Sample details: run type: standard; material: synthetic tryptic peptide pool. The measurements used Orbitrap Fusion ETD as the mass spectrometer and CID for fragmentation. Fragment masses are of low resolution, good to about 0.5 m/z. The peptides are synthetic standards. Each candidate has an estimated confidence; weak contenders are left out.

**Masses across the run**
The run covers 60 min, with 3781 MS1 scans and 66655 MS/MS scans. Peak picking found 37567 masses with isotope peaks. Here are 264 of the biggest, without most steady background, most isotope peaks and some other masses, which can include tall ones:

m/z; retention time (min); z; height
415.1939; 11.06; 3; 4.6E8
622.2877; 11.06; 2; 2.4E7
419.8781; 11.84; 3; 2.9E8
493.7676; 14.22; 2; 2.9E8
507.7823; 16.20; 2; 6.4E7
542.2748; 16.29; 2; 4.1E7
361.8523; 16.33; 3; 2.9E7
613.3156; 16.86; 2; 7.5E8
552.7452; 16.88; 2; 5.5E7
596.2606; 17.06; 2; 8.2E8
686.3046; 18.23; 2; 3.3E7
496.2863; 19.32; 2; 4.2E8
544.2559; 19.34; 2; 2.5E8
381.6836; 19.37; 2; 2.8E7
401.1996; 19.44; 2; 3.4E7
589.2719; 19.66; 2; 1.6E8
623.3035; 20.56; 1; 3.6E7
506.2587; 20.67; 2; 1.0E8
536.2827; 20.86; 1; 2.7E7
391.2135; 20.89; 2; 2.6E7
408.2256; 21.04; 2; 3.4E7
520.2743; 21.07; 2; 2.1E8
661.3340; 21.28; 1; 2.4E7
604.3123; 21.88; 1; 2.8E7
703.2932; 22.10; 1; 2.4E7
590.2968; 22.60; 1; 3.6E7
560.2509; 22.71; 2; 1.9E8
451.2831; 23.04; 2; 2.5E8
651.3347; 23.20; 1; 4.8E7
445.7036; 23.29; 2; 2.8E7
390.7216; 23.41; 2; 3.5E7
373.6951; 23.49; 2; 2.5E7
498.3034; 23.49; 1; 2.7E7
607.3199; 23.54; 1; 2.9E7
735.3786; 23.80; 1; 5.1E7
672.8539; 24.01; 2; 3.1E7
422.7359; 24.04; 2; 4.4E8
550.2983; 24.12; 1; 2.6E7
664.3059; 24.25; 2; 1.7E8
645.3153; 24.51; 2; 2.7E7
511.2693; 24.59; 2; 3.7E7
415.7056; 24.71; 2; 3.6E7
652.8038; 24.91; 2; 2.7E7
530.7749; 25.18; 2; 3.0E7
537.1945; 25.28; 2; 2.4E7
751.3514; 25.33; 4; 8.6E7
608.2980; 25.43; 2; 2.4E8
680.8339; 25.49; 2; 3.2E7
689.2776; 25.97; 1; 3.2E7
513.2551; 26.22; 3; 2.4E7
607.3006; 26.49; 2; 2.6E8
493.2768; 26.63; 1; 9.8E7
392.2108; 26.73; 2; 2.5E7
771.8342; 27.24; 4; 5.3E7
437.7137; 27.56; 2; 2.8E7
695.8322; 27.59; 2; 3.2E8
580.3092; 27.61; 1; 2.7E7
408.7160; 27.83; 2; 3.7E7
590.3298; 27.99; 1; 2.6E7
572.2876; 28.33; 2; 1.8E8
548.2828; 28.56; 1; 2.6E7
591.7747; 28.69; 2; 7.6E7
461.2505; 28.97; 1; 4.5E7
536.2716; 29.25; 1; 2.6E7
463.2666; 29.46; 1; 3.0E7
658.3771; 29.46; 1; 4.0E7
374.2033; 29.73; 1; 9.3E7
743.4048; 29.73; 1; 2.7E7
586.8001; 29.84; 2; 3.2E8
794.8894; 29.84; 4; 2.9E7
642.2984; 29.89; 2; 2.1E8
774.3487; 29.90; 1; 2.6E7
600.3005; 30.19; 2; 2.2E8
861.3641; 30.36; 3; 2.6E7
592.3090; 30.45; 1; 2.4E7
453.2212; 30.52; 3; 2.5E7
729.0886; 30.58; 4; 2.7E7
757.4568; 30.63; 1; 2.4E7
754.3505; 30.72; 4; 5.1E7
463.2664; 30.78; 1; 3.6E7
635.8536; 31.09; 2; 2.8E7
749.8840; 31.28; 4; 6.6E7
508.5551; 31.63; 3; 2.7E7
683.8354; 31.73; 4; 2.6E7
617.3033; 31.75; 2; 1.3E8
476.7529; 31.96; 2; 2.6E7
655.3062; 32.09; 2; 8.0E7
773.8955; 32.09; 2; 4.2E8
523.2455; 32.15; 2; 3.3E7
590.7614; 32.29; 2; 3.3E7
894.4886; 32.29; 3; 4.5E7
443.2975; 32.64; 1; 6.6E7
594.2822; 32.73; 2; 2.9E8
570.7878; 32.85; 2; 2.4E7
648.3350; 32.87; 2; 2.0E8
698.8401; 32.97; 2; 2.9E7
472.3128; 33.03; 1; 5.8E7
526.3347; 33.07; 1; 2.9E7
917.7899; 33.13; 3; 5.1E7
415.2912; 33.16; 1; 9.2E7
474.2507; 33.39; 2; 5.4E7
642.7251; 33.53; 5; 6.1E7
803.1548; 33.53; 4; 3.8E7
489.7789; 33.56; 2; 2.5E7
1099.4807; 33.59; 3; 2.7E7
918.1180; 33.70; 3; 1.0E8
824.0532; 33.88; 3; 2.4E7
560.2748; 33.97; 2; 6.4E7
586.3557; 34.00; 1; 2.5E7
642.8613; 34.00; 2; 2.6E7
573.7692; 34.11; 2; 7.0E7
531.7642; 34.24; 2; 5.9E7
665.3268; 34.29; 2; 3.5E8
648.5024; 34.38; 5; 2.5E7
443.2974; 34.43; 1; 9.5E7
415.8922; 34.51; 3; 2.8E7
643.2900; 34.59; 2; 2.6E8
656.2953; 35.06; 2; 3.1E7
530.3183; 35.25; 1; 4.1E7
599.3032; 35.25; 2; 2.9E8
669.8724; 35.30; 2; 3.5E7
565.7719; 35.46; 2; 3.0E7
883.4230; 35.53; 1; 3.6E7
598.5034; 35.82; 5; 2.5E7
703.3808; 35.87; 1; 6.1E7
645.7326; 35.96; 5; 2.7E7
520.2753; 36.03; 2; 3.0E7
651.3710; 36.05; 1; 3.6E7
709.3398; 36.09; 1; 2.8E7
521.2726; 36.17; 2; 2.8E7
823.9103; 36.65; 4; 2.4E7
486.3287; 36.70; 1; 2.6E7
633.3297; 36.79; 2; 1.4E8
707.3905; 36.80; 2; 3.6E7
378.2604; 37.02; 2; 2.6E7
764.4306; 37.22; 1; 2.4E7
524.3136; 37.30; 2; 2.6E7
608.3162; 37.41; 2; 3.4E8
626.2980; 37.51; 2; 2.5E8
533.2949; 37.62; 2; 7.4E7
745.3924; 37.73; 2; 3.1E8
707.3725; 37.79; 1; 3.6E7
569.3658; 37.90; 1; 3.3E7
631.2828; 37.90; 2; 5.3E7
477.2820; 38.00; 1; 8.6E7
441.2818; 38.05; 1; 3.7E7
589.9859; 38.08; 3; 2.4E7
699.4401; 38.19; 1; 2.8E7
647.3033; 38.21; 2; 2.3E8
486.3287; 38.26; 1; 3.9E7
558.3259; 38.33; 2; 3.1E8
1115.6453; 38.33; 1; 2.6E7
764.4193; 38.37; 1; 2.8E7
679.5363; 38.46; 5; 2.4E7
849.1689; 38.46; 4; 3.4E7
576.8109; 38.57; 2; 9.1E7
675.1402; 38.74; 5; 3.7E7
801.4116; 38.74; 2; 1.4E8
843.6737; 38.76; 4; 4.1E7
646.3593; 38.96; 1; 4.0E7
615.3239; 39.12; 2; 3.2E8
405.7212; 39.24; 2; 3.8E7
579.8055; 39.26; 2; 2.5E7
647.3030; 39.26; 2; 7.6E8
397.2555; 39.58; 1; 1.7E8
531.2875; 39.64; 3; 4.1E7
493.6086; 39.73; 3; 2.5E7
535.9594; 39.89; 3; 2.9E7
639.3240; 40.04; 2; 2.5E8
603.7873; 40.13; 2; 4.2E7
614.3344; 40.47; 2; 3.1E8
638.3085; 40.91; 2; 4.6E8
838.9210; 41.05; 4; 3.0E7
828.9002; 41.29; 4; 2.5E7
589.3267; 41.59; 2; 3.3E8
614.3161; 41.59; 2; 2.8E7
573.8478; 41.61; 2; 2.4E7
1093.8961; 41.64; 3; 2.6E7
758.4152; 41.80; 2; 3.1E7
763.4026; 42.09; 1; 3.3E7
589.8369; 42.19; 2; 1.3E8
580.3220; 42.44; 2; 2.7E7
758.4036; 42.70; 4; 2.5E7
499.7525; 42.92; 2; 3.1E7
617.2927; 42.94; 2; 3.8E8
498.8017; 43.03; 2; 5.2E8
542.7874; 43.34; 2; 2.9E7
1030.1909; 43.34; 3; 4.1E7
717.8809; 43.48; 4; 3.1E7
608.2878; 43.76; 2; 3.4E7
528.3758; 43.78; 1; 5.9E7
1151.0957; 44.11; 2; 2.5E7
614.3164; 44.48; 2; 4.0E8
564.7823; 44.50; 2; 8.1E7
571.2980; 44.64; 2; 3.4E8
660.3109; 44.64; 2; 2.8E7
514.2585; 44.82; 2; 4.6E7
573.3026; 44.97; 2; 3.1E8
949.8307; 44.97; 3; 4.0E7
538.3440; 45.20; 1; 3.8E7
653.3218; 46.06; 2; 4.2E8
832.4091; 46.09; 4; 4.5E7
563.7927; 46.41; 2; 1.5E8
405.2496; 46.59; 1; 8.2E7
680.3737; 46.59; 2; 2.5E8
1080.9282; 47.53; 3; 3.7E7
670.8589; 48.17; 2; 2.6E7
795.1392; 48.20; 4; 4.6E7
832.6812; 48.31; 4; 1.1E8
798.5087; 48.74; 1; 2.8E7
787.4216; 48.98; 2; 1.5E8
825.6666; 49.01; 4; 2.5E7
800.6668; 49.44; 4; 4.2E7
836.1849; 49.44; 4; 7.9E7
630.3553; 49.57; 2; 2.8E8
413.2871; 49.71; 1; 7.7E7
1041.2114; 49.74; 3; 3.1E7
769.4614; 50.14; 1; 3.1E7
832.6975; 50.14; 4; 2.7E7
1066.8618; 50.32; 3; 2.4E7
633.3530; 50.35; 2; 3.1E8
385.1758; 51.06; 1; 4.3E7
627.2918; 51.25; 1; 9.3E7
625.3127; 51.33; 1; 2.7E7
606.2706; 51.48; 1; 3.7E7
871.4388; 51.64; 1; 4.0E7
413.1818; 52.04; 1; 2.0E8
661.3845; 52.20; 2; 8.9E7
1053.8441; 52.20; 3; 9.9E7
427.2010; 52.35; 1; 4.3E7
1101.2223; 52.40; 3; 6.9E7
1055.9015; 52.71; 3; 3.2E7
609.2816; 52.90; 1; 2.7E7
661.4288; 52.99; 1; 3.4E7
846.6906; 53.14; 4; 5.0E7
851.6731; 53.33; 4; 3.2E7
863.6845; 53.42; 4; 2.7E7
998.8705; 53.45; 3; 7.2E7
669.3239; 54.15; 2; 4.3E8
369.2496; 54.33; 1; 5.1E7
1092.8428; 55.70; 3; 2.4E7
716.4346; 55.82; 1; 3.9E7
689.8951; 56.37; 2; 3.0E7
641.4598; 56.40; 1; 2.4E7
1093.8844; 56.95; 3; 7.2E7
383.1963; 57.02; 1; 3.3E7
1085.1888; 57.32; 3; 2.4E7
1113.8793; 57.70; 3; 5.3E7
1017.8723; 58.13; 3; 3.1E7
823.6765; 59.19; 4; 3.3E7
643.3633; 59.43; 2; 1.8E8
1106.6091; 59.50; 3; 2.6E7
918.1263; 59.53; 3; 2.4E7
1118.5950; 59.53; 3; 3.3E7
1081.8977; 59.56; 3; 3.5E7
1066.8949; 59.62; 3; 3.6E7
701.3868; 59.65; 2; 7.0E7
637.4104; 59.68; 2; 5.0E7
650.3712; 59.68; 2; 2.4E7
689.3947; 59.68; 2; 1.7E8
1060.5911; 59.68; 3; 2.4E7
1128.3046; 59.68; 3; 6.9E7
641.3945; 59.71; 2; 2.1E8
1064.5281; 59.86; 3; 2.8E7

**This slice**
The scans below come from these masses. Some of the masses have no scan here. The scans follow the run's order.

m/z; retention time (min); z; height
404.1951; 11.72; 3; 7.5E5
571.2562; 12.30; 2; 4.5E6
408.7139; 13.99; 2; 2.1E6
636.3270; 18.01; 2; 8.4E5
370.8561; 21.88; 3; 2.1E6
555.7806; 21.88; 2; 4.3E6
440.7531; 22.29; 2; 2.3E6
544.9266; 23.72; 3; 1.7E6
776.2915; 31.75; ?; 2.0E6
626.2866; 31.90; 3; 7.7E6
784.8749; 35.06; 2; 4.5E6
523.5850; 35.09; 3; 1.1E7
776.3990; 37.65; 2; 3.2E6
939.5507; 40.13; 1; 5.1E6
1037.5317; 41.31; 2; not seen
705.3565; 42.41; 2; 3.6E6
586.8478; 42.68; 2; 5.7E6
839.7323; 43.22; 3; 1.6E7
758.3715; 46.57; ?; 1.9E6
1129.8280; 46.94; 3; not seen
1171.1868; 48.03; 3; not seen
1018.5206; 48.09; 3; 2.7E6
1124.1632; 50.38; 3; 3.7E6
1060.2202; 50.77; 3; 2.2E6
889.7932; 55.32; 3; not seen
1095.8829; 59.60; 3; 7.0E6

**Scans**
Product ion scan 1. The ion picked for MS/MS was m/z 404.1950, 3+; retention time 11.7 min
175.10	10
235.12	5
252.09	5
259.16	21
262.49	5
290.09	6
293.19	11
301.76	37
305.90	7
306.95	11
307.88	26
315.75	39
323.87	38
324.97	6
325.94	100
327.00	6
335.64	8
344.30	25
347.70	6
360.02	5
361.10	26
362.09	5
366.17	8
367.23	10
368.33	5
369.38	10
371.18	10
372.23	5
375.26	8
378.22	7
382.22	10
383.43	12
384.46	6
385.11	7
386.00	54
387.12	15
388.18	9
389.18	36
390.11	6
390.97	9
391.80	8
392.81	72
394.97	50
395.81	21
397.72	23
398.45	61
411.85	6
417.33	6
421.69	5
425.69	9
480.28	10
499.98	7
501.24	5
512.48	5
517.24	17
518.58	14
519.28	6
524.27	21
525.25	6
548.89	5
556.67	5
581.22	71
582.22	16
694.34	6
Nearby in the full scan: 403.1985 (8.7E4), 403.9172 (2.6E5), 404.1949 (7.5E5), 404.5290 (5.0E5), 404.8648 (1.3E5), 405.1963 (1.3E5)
Proposed peptides:
1. NHHQLGYADR (prob. 99%)
Ions assigned: y1 at 175.10; b2-NH3 at 235.12; b2 at 252.09; b4²⁺ at 259.16; y2 at 290.09; b5²⁺ at 315.75; b6²⁺ at 344.30; y6²⁺ at 347.70; y3 at 361.10; y3 13C at 362.09; b3-H2O at 371.18; b3 at 389.18; b3 13C at 390.11; precursor-H2O³⁺ at 398.45; y7²⁺ at 411.85; b7²⁺ at 425.69; y8²⁺ at 480.28; b4 at 517.24; y4 at 524.27; y4 13C at 525.25; y9²⁺ at 548.89; y5 at 581.22; y5 13C at 582.22; y6 at 694.34

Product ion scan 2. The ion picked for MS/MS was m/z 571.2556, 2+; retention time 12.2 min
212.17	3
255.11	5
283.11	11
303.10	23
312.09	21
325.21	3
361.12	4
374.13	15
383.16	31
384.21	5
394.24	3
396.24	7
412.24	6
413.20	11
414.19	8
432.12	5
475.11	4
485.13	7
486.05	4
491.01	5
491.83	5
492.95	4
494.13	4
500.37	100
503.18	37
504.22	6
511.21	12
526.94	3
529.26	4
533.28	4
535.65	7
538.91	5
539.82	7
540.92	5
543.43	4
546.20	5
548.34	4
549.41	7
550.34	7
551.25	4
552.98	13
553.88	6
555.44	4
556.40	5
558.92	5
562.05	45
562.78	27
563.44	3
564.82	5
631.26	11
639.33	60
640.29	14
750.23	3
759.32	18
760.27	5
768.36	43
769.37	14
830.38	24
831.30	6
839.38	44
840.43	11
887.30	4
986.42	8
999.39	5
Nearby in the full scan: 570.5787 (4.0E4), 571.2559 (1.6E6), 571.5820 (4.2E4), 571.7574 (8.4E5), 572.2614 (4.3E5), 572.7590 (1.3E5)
Proposed peptides:
1. AAC[Carbamidomethyl]AEAGQAGVH (prob. 99%)
Ions assigned: y2 at 255.11; b3 at 303.10; y3 at 312.09; b4 at 374.13; y4 at 383.16; y4 13C at 384.21; a5 at 475.11; b5-H2O at 485.13; y10²⁺ at 500.37; b5 at 503.18; b5 13C at 504.22; y5 at 511.21; a6 at 546.20; precursor-H2O²⁺ at 562.05; b7 at 631.26; y7 at 639.33; y7 13C at 640.29; b8 at 759.32; b8 13C at 760.27; y8 at 768.36; y8 13C at 769.37; b9 at 830.38; b9 13C at 831.30; y9 at 839.38; y9 13C at 840.43; b10 at 887.30; b11 at 986.42; y10 at 999.39

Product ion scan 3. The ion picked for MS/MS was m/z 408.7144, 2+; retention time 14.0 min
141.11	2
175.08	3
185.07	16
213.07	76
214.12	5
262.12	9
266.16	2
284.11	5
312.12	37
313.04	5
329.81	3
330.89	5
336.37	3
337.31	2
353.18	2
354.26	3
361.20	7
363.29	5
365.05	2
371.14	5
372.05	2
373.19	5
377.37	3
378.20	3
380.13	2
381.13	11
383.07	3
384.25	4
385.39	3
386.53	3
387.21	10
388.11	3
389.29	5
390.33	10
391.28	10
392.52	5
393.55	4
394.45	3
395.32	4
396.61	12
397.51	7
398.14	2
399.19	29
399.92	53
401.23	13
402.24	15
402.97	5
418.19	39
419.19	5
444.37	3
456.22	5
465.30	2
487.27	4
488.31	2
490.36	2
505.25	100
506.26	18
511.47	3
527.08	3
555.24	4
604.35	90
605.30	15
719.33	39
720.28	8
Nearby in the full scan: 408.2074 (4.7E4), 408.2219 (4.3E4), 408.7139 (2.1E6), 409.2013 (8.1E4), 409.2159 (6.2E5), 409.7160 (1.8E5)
Proposed peptides:
1. PDVSGVSR (prob. 99%)
Ions assigned: y1 at 175.08; a2 at 185.07; b2 at 213.07; y2 at 262.12; a3 at 284.11; b3 at 312.12; y3 at 361.20; b4-H2O at 381.13; b4 at 399.19; precursor-H2O²⁺ at 399.92; y4-NH3 at 401.23; y4 at 418.19; y4 13C at 419.19; b5 at 456.22; y5-H2O at 487.27; y5 at 505.25; y5 13C at 506.26; b6 at 555.24; y6 at 604.35; y6 13C at 605.30; y7 at 719.33; y7 13C at 720.28

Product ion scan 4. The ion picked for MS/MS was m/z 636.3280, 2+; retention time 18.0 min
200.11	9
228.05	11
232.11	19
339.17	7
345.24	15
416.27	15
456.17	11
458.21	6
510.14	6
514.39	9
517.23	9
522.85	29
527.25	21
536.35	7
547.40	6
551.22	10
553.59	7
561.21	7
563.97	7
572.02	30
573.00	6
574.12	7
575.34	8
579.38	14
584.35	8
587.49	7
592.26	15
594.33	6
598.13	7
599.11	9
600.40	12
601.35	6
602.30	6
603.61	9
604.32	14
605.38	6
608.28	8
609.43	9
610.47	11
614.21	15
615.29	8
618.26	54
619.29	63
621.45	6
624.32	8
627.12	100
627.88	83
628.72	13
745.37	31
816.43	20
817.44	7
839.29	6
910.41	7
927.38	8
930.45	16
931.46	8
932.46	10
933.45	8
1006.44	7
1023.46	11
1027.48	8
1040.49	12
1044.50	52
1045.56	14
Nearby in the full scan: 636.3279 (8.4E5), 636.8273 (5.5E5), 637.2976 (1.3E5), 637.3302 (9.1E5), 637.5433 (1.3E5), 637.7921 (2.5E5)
Proposed peptides:
1. NINNANNTALGR (prob. 99%)
Ions assigned: a2 at 200.11; b2 at 228.05; y2 at 232.11; y3 at 345.24; y4 at 416.27; b4 at 456.17; b5-NH3 at 510.14; y5 at 517.23; y10²⁺ at 522.85; b5 at 527.25; y11²⁺ at 579.38; b6-NH3 at 624.32; precursor-H2O²⁺ at 627.12; y7 at 745.37; y8 at 816.43; y8 13C at 817.44; b8-NH3 at 839.29; b9-NH3 at 910.41; b9 at 927.38; y9 at 930.45; y9 13C at 931.46; b10-NH3 at 1023.46; y10-NH3 at 1027.48; b10 at 1040.49; y10 at 1044.50; y10 13C at 1045.56

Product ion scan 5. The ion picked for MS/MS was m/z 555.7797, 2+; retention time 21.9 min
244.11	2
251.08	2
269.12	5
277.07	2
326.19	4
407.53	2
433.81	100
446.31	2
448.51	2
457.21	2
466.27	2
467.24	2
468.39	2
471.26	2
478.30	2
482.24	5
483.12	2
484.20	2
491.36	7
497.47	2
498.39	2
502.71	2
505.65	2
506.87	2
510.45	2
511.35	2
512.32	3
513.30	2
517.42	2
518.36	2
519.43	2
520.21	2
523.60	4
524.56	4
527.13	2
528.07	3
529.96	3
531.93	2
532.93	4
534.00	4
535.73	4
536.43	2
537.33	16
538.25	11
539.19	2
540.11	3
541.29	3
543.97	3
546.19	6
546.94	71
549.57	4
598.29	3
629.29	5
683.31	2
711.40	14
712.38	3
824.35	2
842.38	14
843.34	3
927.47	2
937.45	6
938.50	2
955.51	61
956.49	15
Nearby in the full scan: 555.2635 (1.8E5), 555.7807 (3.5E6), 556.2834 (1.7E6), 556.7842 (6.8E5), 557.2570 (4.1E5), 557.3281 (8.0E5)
Proposed peptides:
1. EDIRDNVIH (prob. 99%)
Ions assigned: y2 at 269.12; y7²⁺ at 433.81; y4 at 482.24; y4 13C at 483.12; y8²⁺ at 491.36; precursor-H2O²⁺ at 546.94; b5 at 629.29; b7 at 842.38; b7 13C at 843.34; a8 at 927.47; b8-H2O at 937.45; b8 at 955.51; b8 13C at 956.49

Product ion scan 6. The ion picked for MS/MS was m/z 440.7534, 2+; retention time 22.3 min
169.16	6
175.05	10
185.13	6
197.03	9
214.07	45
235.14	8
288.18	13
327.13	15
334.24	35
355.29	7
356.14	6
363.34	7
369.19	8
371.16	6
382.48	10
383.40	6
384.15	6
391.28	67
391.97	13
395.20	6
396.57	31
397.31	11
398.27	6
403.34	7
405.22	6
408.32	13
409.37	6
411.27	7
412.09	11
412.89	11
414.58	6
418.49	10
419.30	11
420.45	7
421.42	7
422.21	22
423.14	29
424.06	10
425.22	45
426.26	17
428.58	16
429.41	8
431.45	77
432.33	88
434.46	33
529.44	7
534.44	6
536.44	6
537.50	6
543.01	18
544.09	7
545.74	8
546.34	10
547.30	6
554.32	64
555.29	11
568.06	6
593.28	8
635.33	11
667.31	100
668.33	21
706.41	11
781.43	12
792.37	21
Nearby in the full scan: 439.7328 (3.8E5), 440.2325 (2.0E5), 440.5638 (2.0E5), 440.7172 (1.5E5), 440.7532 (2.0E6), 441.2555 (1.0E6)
Proposed peptides:
1. VNLEHLR (prob. 99%)
Ions assigned: y1 at 175.05; b2-NH3 at 197.03; b2 at 214.07; y2 at 288.18; b3 at 327.13; y5²⁺ at 334.24; y6²⁺ at 391.28; y3 at 425.22; y3 13C at 426.26; precursor-H2O²⁺ at 431.45; y4 at 554.32; y4 13C at 555.29; b5 at 593.28; y5 at 667.31; y5 13C at 668.33; b6 at 706.41; y6 at 781.43

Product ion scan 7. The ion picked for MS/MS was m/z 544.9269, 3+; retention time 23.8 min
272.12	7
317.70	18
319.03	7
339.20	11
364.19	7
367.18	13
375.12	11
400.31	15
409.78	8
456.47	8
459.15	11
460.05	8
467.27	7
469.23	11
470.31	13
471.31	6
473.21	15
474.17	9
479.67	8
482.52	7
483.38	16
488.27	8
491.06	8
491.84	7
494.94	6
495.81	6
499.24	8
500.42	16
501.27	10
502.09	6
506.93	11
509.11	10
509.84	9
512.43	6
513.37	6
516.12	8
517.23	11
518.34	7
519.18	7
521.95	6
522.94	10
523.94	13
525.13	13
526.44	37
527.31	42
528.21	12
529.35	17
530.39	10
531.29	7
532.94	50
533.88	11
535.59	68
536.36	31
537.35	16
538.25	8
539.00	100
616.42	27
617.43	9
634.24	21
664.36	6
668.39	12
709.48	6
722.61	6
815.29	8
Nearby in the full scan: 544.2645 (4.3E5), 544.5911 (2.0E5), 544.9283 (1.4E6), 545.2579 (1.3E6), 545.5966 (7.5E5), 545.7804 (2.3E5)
Proposed peptides:
1. GGTWHEFPSPHQPR (prob. 99%)
Ions assigned: y2 at 272.12; y3 at 400.31; y7²⁺ at 409.78; y8²⁺ at 483.38; b9²⁺ at 500.42; y10²⁺ or y5-H2O at 616.42; y5 at 634.24; b6 at 668.39; y11²⁺ at 709.48; b7 at 815.29

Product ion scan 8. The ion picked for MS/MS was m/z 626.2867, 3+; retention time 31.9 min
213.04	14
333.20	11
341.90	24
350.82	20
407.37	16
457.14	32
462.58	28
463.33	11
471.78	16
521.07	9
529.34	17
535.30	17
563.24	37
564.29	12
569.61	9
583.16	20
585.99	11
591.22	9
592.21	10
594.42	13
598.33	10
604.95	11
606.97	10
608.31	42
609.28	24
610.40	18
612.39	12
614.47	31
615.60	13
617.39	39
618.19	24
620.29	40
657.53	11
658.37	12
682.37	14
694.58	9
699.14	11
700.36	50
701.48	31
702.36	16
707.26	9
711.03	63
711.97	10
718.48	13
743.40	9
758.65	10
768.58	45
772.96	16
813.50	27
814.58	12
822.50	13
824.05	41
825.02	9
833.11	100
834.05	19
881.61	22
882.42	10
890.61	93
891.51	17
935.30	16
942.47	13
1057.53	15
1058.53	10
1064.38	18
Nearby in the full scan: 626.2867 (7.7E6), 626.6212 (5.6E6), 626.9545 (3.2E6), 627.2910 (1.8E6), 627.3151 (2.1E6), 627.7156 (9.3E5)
Proposed peptides:
1. PDEDYSLDEIHTEVSK (prob. 99%)
Ions assigned: b2 at 213.04; y3 at 333.20; y6²⁺ at 350.82; y7²⁺ at 407.37; b4 at 457.14; y8²⁺ at 471.78; y9²⁺ at 529.34; y5 at 563.24; y5 13C at 564.29; y10²⁺ at 585.99; y6-H2O at 682.37; y6 at 700.36; b6 at 707.26; y12²⁺ at 711.03; y13²⁺ at 768.58; b13²⁺ at 772.96; y7 at 813.50; y7 13C at 814.58; b14²⁺ at 822.50; y14²⁺ at 833.11; y15²⁺ at 890.61; b8 at 935.30; y8 at 942.47; y9 at 1057.53; y9 13C at 1058.53; b9 at 1064.38

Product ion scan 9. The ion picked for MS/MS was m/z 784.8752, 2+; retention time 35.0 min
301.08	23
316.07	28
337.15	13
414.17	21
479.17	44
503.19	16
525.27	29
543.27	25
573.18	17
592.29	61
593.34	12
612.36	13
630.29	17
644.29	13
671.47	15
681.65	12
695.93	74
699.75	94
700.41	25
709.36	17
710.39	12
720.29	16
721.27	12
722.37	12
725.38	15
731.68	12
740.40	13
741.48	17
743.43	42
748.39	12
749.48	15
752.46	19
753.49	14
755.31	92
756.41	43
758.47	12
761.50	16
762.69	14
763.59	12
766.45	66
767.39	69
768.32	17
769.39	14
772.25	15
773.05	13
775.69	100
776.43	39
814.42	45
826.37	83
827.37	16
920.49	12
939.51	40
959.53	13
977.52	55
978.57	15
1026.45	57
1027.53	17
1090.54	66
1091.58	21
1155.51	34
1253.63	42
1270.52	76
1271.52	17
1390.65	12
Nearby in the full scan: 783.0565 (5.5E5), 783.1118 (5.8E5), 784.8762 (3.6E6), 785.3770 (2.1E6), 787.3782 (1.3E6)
Proposed peptides:
1. GLKDESLAYIYHC[Carbamidomethyl] (prob. 99%)
Ions assigned: y2 at 316.07; b4 at 414.17; y3 at 479.17; b5-H2O at 525.27; b5 at 543.27; y4 at 592.29; y4 13C at 593.34; b6-H2O at 612.36; b6 at 630.29; b12²⁺ at 695.93; y11²⁺ at 699.75; b7-H2O at 725.38; b7 at 743.43; y5 at 755.31; y5 13C at 756.41; precursor-H2O²⁺ at 775.69; b8 at 814.42; y6 at 826.37; y6 13C at 827.37; y7 at 939.51; b9-H2O at 959.53; b9 at 977.52; b9 13C at 978.57; y8 at 1026.45; y8 13C at 1027.53; b10 at 1090.54; b10 13C at 1091.58; y9 at 1155.51; b11 at 1253.63; y10 at 1270.52; y10 13C at 1271.52; b12 at 1390.65

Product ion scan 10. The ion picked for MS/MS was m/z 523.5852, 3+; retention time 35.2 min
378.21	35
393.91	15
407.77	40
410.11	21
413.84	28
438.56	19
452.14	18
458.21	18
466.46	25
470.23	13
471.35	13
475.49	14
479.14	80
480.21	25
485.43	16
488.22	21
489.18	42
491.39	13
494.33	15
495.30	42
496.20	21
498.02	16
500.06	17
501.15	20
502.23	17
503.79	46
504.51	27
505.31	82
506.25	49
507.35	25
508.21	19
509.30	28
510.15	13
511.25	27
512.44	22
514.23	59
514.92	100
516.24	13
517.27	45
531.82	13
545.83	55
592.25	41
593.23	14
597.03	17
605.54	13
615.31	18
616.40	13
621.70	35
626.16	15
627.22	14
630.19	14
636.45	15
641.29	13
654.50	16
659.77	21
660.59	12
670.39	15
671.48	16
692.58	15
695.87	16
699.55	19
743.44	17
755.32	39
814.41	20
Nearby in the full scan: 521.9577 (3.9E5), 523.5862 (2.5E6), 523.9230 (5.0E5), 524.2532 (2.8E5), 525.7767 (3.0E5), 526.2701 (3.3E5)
The same neutral mass as scan 9, in a different charge state and at about the same time. The peaks in common include scan 9's b6, b7, b8, b12²⁺, y3, y4 and y5.
Proposed peptides:
1. GLKDESLAYIYHC[Carbamidomethyl] (prob. 99%)
Ions assigned: b8²⁺ at 407.77; y6²⁺ at 413.84; y7²⁺ at 470.23; y3 at 479.14; y3 13C at 480.21; b9²⁺ at 489.18; y8²⁺ at 514.23; b10²⁺ at 545.83; y4 at 592.25; y4 13C at 593.23; b6 at 630.19; b12²⁺ at 695.87; b7 at 743.44; y5 at 755.32; b8 at 814.41

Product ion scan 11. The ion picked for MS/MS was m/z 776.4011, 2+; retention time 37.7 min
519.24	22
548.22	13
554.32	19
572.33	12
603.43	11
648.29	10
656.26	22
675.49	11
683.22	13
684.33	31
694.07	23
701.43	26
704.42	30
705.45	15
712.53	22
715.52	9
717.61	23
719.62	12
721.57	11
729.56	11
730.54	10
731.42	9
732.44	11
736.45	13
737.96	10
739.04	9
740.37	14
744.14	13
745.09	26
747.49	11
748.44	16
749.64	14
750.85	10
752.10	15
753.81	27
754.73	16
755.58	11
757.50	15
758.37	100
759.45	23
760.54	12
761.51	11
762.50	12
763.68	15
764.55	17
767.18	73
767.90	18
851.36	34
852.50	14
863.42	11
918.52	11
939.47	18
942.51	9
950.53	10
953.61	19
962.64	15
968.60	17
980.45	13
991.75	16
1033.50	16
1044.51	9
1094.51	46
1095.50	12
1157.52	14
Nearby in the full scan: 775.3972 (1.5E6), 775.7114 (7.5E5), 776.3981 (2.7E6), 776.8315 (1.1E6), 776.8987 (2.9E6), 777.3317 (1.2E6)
Proposed peptides:
1. LASSVNEFGQSWVK (prob. 90%)
Ions assigned: y4 at 519.24; b6-H2O at 554.32; b6 at 572.33; y12²⁺ or b7-NH3 at 684.33; b7 at 701.43; y6 at 704.42; y6 13C at 705.45; precursor-H2O²⁺ at 767.18; y7 at 851.36; y7 13C at 852.50; y8 at 980.45; b10 at 1033.50; y9 at 1094.51; y9 13C at 1095.50

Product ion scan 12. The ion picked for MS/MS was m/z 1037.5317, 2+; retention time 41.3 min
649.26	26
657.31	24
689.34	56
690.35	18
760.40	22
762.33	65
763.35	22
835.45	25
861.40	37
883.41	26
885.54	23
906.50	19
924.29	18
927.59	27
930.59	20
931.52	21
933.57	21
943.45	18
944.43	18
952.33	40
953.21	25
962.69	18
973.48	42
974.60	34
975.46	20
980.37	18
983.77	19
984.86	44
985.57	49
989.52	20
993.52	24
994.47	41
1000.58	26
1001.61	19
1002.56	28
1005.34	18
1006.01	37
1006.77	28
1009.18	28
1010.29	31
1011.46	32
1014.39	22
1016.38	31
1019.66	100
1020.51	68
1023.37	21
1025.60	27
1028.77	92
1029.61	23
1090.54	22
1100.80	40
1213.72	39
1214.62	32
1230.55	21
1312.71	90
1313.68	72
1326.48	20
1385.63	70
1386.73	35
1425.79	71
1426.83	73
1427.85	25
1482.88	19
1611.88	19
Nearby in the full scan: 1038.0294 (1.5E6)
Proposed peptides:
1. GLGAGHPVPSGGILVLGQDQDS (prob. 99%)
Ions assigned: y6 at 649.26; b8 at 689.34; b8 13C at 690.35; y7 at 762.33; y7 13C at 763.35; y8 at 861.40; b20²⁺ at 927.59; b11 at 930.59; y21²⁺ at 1009.18; precursor-H2O²⁺ at 1028.77; b14 at 1213.72; b14 13C at 1214.62; b15 at 1312.71; b15 13C at 1313.68; y14 at 1385.63; y14 13C at 1386.73; b16 at 1425.79; b16 13C at 1426.83; b17 at 1482.88

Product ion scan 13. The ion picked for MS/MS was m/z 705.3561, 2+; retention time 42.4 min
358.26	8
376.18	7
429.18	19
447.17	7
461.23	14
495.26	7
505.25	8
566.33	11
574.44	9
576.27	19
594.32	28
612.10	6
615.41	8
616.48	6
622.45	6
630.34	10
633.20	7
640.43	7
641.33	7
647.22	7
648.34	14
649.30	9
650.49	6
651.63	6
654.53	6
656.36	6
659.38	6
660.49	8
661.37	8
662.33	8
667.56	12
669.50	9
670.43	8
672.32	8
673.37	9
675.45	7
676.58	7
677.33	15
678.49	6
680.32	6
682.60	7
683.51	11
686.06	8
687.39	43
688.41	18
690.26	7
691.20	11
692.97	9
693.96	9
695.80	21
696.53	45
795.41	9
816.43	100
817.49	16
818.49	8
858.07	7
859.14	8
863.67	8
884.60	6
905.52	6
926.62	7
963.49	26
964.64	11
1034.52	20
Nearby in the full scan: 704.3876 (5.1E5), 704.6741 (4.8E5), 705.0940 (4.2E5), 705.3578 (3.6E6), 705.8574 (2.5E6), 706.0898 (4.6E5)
Proposed peptides:
1. EFVAFPDVSGVSR (prob. 99%)
Ions assigned: b3-H2O at 358.26; b3 at 376.18; b4-H2O at 429.18; b4 at 447.17; y5 at 505.25; a5 at 566.33; b5-H2O at 576.27; b5 at 594.32; b6-H2O at 673.37; b6 at 691.20; precursor-H2O²⁺ at 696.53; y8 at 816.43; y8 13C at 817.49; b8 at 905.52; y9 at 963.49; y9 13C at 964.64; y10 at 1034.52

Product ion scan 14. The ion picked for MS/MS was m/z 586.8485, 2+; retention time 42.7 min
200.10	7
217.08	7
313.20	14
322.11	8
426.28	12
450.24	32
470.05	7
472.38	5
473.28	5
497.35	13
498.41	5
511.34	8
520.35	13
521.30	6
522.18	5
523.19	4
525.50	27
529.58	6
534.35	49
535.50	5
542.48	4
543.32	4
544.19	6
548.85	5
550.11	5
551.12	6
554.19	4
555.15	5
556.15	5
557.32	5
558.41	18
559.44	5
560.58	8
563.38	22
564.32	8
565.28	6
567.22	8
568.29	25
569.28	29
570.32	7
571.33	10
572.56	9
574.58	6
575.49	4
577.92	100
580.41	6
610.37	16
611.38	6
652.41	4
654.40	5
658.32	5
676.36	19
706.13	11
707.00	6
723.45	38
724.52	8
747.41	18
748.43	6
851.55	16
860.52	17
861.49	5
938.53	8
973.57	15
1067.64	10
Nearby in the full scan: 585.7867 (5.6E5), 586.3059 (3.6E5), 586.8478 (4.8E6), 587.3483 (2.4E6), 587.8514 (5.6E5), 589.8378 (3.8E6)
Proposed peptides:
1. AQILALLKSES (prob. 99%)
Ions assigned: b2 at 200.10; y2-H2O at 217.08; b3 at 313.20; y3 at 322.11; b4 at 426.28; y4 at 450.24; b5 at 497.35; b5 13C at 498.41; b10²⁺ at 534.35; y5 at 563.38; y5 13C at 564.32; precursor-H2O²⁺ at 577.92; b6 at 610.37; b6 13C at 611.38; y6-H2O at 658.32; y6 at 676.36; b7 at 723.45; b7 13C at 724.52; y7 at 747.41; y7 13C at 748.43; b8 at 851.55; y8 at 860.52; y8 13C at 861.49; b9 at 938.53; y9 at 973.57; b10 at 1067.64

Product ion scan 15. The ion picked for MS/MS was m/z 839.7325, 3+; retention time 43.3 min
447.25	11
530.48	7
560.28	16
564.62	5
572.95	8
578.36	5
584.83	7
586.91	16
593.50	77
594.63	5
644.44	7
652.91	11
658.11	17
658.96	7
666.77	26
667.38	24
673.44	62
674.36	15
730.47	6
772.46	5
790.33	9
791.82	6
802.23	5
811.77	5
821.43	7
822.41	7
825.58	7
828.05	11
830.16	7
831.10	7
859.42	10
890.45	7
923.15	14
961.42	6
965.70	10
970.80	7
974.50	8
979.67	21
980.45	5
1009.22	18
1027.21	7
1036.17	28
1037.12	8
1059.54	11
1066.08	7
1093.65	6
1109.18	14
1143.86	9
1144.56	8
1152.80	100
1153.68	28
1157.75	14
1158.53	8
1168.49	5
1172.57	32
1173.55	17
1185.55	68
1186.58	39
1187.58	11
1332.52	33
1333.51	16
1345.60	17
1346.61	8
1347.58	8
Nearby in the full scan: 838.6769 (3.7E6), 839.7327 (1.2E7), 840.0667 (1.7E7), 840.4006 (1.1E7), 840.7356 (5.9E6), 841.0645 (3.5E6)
Proposed peptides:
1. NVSSLSGHNYLC[Carbamidomethyl]PNDWLLNEGK (prob. 99%)
Ions assigned: y4 at 447.25; y5 at 560.28; b11²⁺ at 586.91; y10²⁺ at 593.50; b12²⁺ at 666.77; y6 or y11²⁺ at 673.44; b14²⁺ at 772.46; y7 at 859.42; b16²⁺ at 923.15; y16²⁺ at 965.70; y8 at 974.50; b17²⁺ at 979.67; y17²⁺ at 1009.22; b18²⁺ at 1036.17; b10 at 1059.54; y19²⁺ at 1109.18; y20²⁺ at 1152.80; b20²⁺ at 1157.75; y10-NH3 at 1168.49; b11 at 1172.57; b11 13C at 1173.55; y10 at 1185.55; y10 13C at 1186.58; b12 at 1332.52; b12 13C at 1333.51; y11 at 1345.60; y11 13C at 1346.61

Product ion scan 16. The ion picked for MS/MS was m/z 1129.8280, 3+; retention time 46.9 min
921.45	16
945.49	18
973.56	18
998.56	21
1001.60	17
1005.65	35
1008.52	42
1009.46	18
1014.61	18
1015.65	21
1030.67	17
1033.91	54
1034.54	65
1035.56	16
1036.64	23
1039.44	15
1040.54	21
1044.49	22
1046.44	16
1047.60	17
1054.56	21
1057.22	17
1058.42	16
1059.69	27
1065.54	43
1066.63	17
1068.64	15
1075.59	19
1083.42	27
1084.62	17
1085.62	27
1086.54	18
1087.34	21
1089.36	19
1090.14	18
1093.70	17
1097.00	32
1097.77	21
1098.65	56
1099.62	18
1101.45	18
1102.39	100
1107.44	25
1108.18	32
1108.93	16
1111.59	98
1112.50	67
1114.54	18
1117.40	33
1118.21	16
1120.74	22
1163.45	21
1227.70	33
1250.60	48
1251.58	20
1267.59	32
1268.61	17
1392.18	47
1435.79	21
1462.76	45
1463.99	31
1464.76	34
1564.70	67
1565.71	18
Proposed peptides:
1. QSDEGSSNQEEEGPRM[Oxidation]FPDLESEFQAAISR picked at isotope +1 (prob. 40%)
Ions assigned: y8 at 921.45; y17²⁺ at 1005.65; y9 at 1008.52; y9 13C at 1009.46; y18²⁺ at 1033.91; y19²⁺ at 1098.65; y20²⁺ or a11 at 1163.45; y21²⁺ at 1227.70; y11 at 1250.60; y11 13C at 1251.58; y24²⁺ at 1392.18; b25²⁺ or y25²⁺ at 1435.79; y13 at 1462.76

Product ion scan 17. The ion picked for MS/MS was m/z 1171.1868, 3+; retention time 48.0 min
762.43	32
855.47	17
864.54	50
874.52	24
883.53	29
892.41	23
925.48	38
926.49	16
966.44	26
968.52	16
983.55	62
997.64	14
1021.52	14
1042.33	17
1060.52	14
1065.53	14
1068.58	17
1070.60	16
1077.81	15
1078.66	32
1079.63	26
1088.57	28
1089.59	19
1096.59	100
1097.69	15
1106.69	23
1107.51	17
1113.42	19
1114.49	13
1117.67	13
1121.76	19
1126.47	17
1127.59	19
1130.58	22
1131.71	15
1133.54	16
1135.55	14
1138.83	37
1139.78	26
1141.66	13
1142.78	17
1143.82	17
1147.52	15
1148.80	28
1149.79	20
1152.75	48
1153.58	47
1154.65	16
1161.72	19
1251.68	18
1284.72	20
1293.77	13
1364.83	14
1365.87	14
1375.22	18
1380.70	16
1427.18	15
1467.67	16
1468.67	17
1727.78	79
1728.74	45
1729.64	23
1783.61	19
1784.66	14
Proposed peptides:
1. TASQHC[Carbamidomethyl]GSEM[Oxidation]DYLSSLPYSEYYYPIYEIK picked at isotope +1 (prob. 90%)
Ions assigned: y6 at 762.43; y13²⁺ at 864.54; b16-H2O²⁺ at 883.53; b16²⁺ at 892.41; y7 at 925.48; y7 13C at 926.49; y8-H2O at 1070.60; y8 at 1088.57; y8 13C at 1089.59; b20²⁺ at 1130.58; y9 at 1251.68; b22-H2O²⁺ at 1284.72; b22²⁺ at 1293.77; b23²⁺ at 1375.22; y10 at 1380.70; y11 at 1467.67; y13 at 1727.78; y13 13C at 1728.74; b16 at 1783.61; b16 13C at 1784.66

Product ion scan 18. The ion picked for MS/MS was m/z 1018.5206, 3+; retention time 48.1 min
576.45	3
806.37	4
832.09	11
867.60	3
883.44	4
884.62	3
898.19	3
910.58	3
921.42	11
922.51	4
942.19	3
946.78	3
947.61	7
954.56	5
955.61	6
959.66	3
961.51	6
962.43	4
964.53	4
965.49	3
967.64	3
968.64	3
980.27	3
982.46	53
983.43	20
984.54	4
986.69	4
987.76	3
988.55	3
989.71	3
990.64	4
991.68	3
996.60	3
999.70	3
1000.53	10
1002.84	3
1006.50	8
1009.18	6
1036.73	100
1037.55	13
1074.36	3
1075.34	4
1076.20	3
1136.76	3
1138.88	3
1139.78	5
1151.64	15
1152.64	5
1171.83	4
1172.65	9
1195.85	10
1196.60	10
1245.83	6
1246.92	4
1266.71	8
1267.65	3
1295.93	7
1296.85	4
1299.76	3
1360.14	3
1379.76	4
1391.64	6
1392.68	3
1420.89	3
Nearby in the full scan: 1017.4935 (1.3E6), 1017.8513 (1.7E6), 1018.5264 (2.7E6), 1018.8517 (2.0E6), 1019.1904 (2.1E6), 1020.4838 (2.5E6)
Proposed peptides:
1. PEVVVDDEVPGPSAPWIDPSPQPQSLGLK (prob. 90%)
Ions assigned: y15²⁺ at 832.09; y16²⁺ at 867.60; b8 at 883.44; b8 13C at 884.62; y18²⁺ at 959.66; y9 at 967.64; b9 at 982.46; b9 13C at 983.43; b19²⁺ at 1000.53; y20²⁺ at 1036.73; y11 at 1151.64; y11 13C at 1152.64; y12 at 1266.71; y12 13C at 1267.65; y13 at 1379.76; b14 at 1391.64; b14 13C at 1392.68

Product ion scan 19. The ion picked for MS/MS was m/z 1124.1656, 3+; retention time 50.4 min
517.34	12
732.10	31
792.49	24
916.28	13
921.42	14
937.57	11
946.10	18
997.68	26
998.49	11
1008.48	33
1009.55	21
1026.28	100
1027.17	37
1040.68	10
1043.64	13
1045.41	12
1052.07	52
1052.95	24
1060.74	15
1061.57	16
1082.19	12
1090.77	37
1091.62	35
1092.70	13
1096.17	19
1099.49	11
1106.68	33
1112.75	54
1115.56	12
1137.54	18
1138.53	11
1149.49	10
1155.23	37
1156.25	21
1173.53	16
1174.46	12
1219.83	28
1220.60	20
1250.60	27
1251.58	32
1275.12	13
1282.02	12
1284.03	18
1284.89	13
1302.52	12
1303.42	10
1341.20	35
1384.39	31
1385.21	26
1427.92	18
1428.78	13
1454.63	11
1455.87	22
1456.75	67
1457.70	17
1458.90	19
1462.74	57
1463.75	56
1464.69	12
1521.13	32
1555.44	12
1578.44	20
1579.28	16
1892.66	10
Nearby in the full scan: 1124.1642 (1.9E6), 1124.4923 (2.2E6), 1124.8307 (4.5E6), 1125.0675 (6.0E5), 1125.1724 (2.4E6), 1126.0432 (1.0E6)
Proposed peptides:
1. QSDEGSSNQEEEGPRMFPDLESEFQAAISR (prob. 99%)
Ions assigned: y5 at 517.34; y13²⁺ at 732.10; y7 at 792.49; b9-NH3 at 916.28; y8 at 921.42; y17²⁺ at 997.68; y9 at 1008.48; y9 13C at 1009.55; y18²⁺ at 1026.28; b10-NH3 at 1045.41; b19-H2O²⁺ at 1052.07; b19²⁺ at 1060.74; y19²⁺ at 1090.77; y10 at 1137.54; y10 13C at 1138.53; y20²⁺ at 1155.23; y21²⁺ at 1219.83; y11 at 1250.60; y22²⁺ at 1284.03; b12-H2O at 1302.52; b12-H2O 13C at 1303.42; y24²⁺ at 1384.39; y25²⁺ or b25²⁺ at 1427.92; y13 at 1462.74; y13 13C at 1463.75; y27²⁺ at 1521.13; b28²⁺ at 1555.44; y28²⁺ at 1578.44

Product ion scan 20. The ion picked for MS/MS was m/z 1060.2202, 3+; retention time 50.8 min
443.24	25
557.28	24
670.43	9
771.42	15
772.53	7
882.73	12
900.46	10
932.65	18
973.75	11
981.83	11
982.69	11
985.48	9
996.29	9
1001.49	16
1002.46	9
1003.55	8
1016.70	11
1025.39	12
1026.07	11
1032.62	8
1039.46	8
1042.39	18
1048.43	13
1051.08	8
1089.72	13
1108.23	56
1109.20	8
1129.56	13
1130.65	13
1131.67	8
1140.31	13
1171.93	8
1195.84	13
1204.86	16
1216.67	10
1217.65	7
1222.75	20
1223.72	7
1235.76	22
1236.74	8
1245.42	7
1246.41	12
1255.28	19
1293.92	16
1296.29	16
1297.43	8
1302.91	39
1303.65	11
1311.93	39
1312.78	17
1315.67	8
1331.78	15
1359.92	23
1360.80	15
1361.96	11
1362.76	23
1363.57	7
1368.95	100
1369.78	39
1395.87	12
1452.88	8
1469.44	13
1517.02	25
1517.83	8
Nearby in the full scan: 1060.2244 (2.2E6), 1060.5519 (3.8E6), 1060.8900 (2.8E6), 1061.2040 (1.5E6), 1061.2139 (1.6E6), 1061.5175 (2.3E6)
Proposed peptides:
1. SSNPYLLSHPSEPLELVVSGATETLNPAQK (prob. 90%)
Ions assigned: y4 at 443.24; y5 at 557.28; y6 at 670.43; y7 at 771.42; y7 13C at 772.53; y8 at 900.46; b17²⁺ at 932.65; y9 at 1001.49; y9 13C at 1002.46; b19-H2O²⁺ at 1016.70; b21²⁺ at 1089.72; y11 at 1129.56; b22²⁺ at 1140.31; b23²⁺ at 1204.86; y12 at 1216.67; y12 13C at 1217.65; b24²⁺ at 1255.28; b25-H2O²⁺ at 1302.91; b25²⁺ at 1311.93; y13 at 1315.67; b26²⁺ at 1368.95; b28²⁺ at 1452.88; b29²⁺ at 1517.02

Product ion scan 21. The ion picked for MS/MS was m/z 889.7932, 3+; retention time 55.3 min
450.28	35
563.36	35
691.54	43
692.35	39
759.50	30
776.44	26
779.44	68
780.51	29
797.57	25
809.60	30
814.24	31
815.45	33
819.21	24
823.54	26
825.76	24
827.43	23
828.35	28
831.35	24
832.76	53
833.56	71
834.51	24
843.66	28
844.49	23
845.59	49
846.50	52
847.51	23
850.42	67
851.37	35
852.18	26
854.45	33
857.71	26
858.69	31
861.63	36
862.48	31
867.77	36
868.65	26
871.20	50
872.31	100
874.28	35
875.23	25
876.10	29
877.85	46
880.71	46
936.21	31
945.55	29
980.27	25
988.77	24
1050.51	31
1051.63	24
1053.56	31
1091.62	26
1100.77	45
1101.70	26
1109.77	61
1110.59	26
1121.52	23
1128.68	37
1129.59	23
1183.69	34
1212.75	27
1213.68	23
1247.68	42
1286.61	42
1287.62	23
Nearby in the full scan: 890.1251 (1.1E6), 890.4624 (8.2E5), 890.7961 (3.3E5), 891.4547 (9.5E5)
Proposed peptides:
1. LALSYLC[Carbamidomethyl]HAVSAPYASLASELFQR (prob. 90%)
Ions assigned: y3 at 450.28; y4 at 563.36; y12²⁺ at 691.54; y6 at 779.44; y6 13C at 780.51; b15²⁺ at 809.60; y7 at 850.42; y7 13C at 851.37; b19²⁺ at 988.77; y9 at 1050.51; y9 13C at 1051.63; b21²⁺ at 1109.77; y10 at 1121.52; b10 at 1128.68; b10 13C at 1129.59; b12 at 1286.61; b12 13C at 1287.62

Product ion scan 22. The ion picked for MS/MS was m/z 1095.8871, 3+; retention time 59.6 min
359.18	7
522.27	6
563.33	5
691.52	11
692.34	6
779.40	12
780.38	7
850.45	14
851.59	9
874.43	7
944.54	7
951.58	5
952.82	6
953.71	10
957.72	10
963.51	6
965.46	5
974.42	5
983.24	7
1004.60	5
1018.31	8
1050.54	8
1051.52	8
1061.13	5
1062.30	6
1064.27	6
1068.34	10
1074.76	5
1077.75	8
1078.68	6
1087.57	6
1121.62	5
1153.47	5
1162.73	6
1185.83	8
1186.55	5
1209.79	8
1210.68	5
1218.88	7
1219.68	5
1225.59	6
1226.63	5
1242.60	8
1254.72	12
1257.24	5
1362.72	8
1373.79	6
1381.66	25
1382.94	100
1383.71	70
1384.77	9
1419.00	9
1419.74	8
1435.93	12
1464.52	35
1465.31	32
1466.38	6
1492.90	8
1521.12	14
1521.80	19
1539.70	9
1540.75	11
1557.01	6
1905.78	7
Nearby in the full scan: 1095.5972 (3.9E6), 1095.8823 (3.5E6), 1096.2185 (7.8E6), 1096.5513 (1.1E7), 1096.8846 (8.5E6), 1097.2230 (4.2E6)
Relative to scan 21, the neutral mass is about 618.28 Da heavier. Shared peaks include scan 21's y4, y6, y7, y9, y10 and y12²⁺. Moved by the same mass, divided by the ion's charge: scan 21's b21²⁺ to 1419.00 (b26²⁺ here).
Proposed peptides:
1. NMLYPLALSYLC[Carbamidomethyl]HAVSAPYASLASELFQR (prob. 99%)
Ions assigned: b3 at 359.18; b4 at 522.27; y4 at 563.33; y12²⁺ at 691.52; y6 at 779.40; y6 13C at 780.38; y7 at 850.45; y7 13C at 851.59; b17²⁺ at 952.82; y8 at 963.51; y9 at 1050.54; y19-H2O²⁺ at 1051.52; y10 at 1121.62; y21²⁺ at 1185.83; b22-H2O²⁺ at 1209.79; b22²⁺ at 1218.88; y22²⁺ at 1242.60; y25-H2O²⁺ at 1373.79; y12 at 1381.66; y25²⁺ at 1382.94; b26²⁺ at 1419.00; y26²⁺ at 1464.52; y27²⁺ at 1521.12; y14-H2O at 1521.80; y14 at 1539.70; y14 13C at 1540.75

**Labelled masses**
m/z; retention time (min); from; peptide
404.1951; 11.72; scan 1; NHHQLGYADR
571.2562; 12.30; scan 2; AAC[Carbamidomethyl]AEAGQAGVH
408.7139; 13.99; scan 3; PDVSGVSR
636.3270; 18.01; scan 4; NINNANNTALGR
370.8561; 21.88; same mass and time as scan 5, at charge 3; EDIRDNVIH
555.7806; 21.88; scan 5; EDIRDNVIH
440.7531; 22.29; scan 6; VNLEHLR
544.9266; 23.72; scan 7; GGTWHEFPSPHQPR
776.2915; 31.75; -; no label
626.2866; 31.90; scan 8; PDEDYSLDEIHTEVSK
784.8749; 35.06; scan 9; GLKDESLAYIYHC[Carbamidomethyl]
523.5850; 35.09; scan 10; GLKDESLAYIYHC[Carbamidomethyl]
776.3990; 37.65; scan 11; LASSVNEFGQSWVK
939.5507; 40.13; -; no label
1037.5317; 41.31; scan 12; GLGAGHPVPSGGILVLGQDQDS
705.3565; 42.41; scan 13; EFVAFPDVSGVSR
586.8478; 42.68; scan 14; AQILALLKSES
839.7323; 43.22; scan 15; NVSSLSGHNYLC[Carbamidomethyl]PNDWLLNEGK
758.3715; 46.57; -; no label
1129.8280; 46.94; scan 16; QSDEGSSNQEEEGPRM[Oxidation]FPDLESEFQAAISR picked at isotope +1 (only a guess)
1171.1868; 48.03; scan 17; TASQHC[Carbamidomethyl]GSEM[Oxidation]DYLSSLPYSEYYYPIYEIK picked at isotope +1
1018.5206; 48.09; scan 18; PEVVVDDEVPGPSAPWIDPSPQPQSLGLK
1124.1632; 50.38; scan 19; QSDEGSSNQEEEGPRMFPDLESEFQAAISR
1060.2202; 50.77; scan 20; SSNPYLLSHPSEPLELVVSGATETLNPAQK
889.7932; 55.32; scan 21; LALSYLC[Carbamidomethyl]HAVSAPYASLASELFQR
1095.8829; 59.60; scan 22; NMLYPLALSYLC[Carbamidomethyl]HAVSAPYASLASELFQR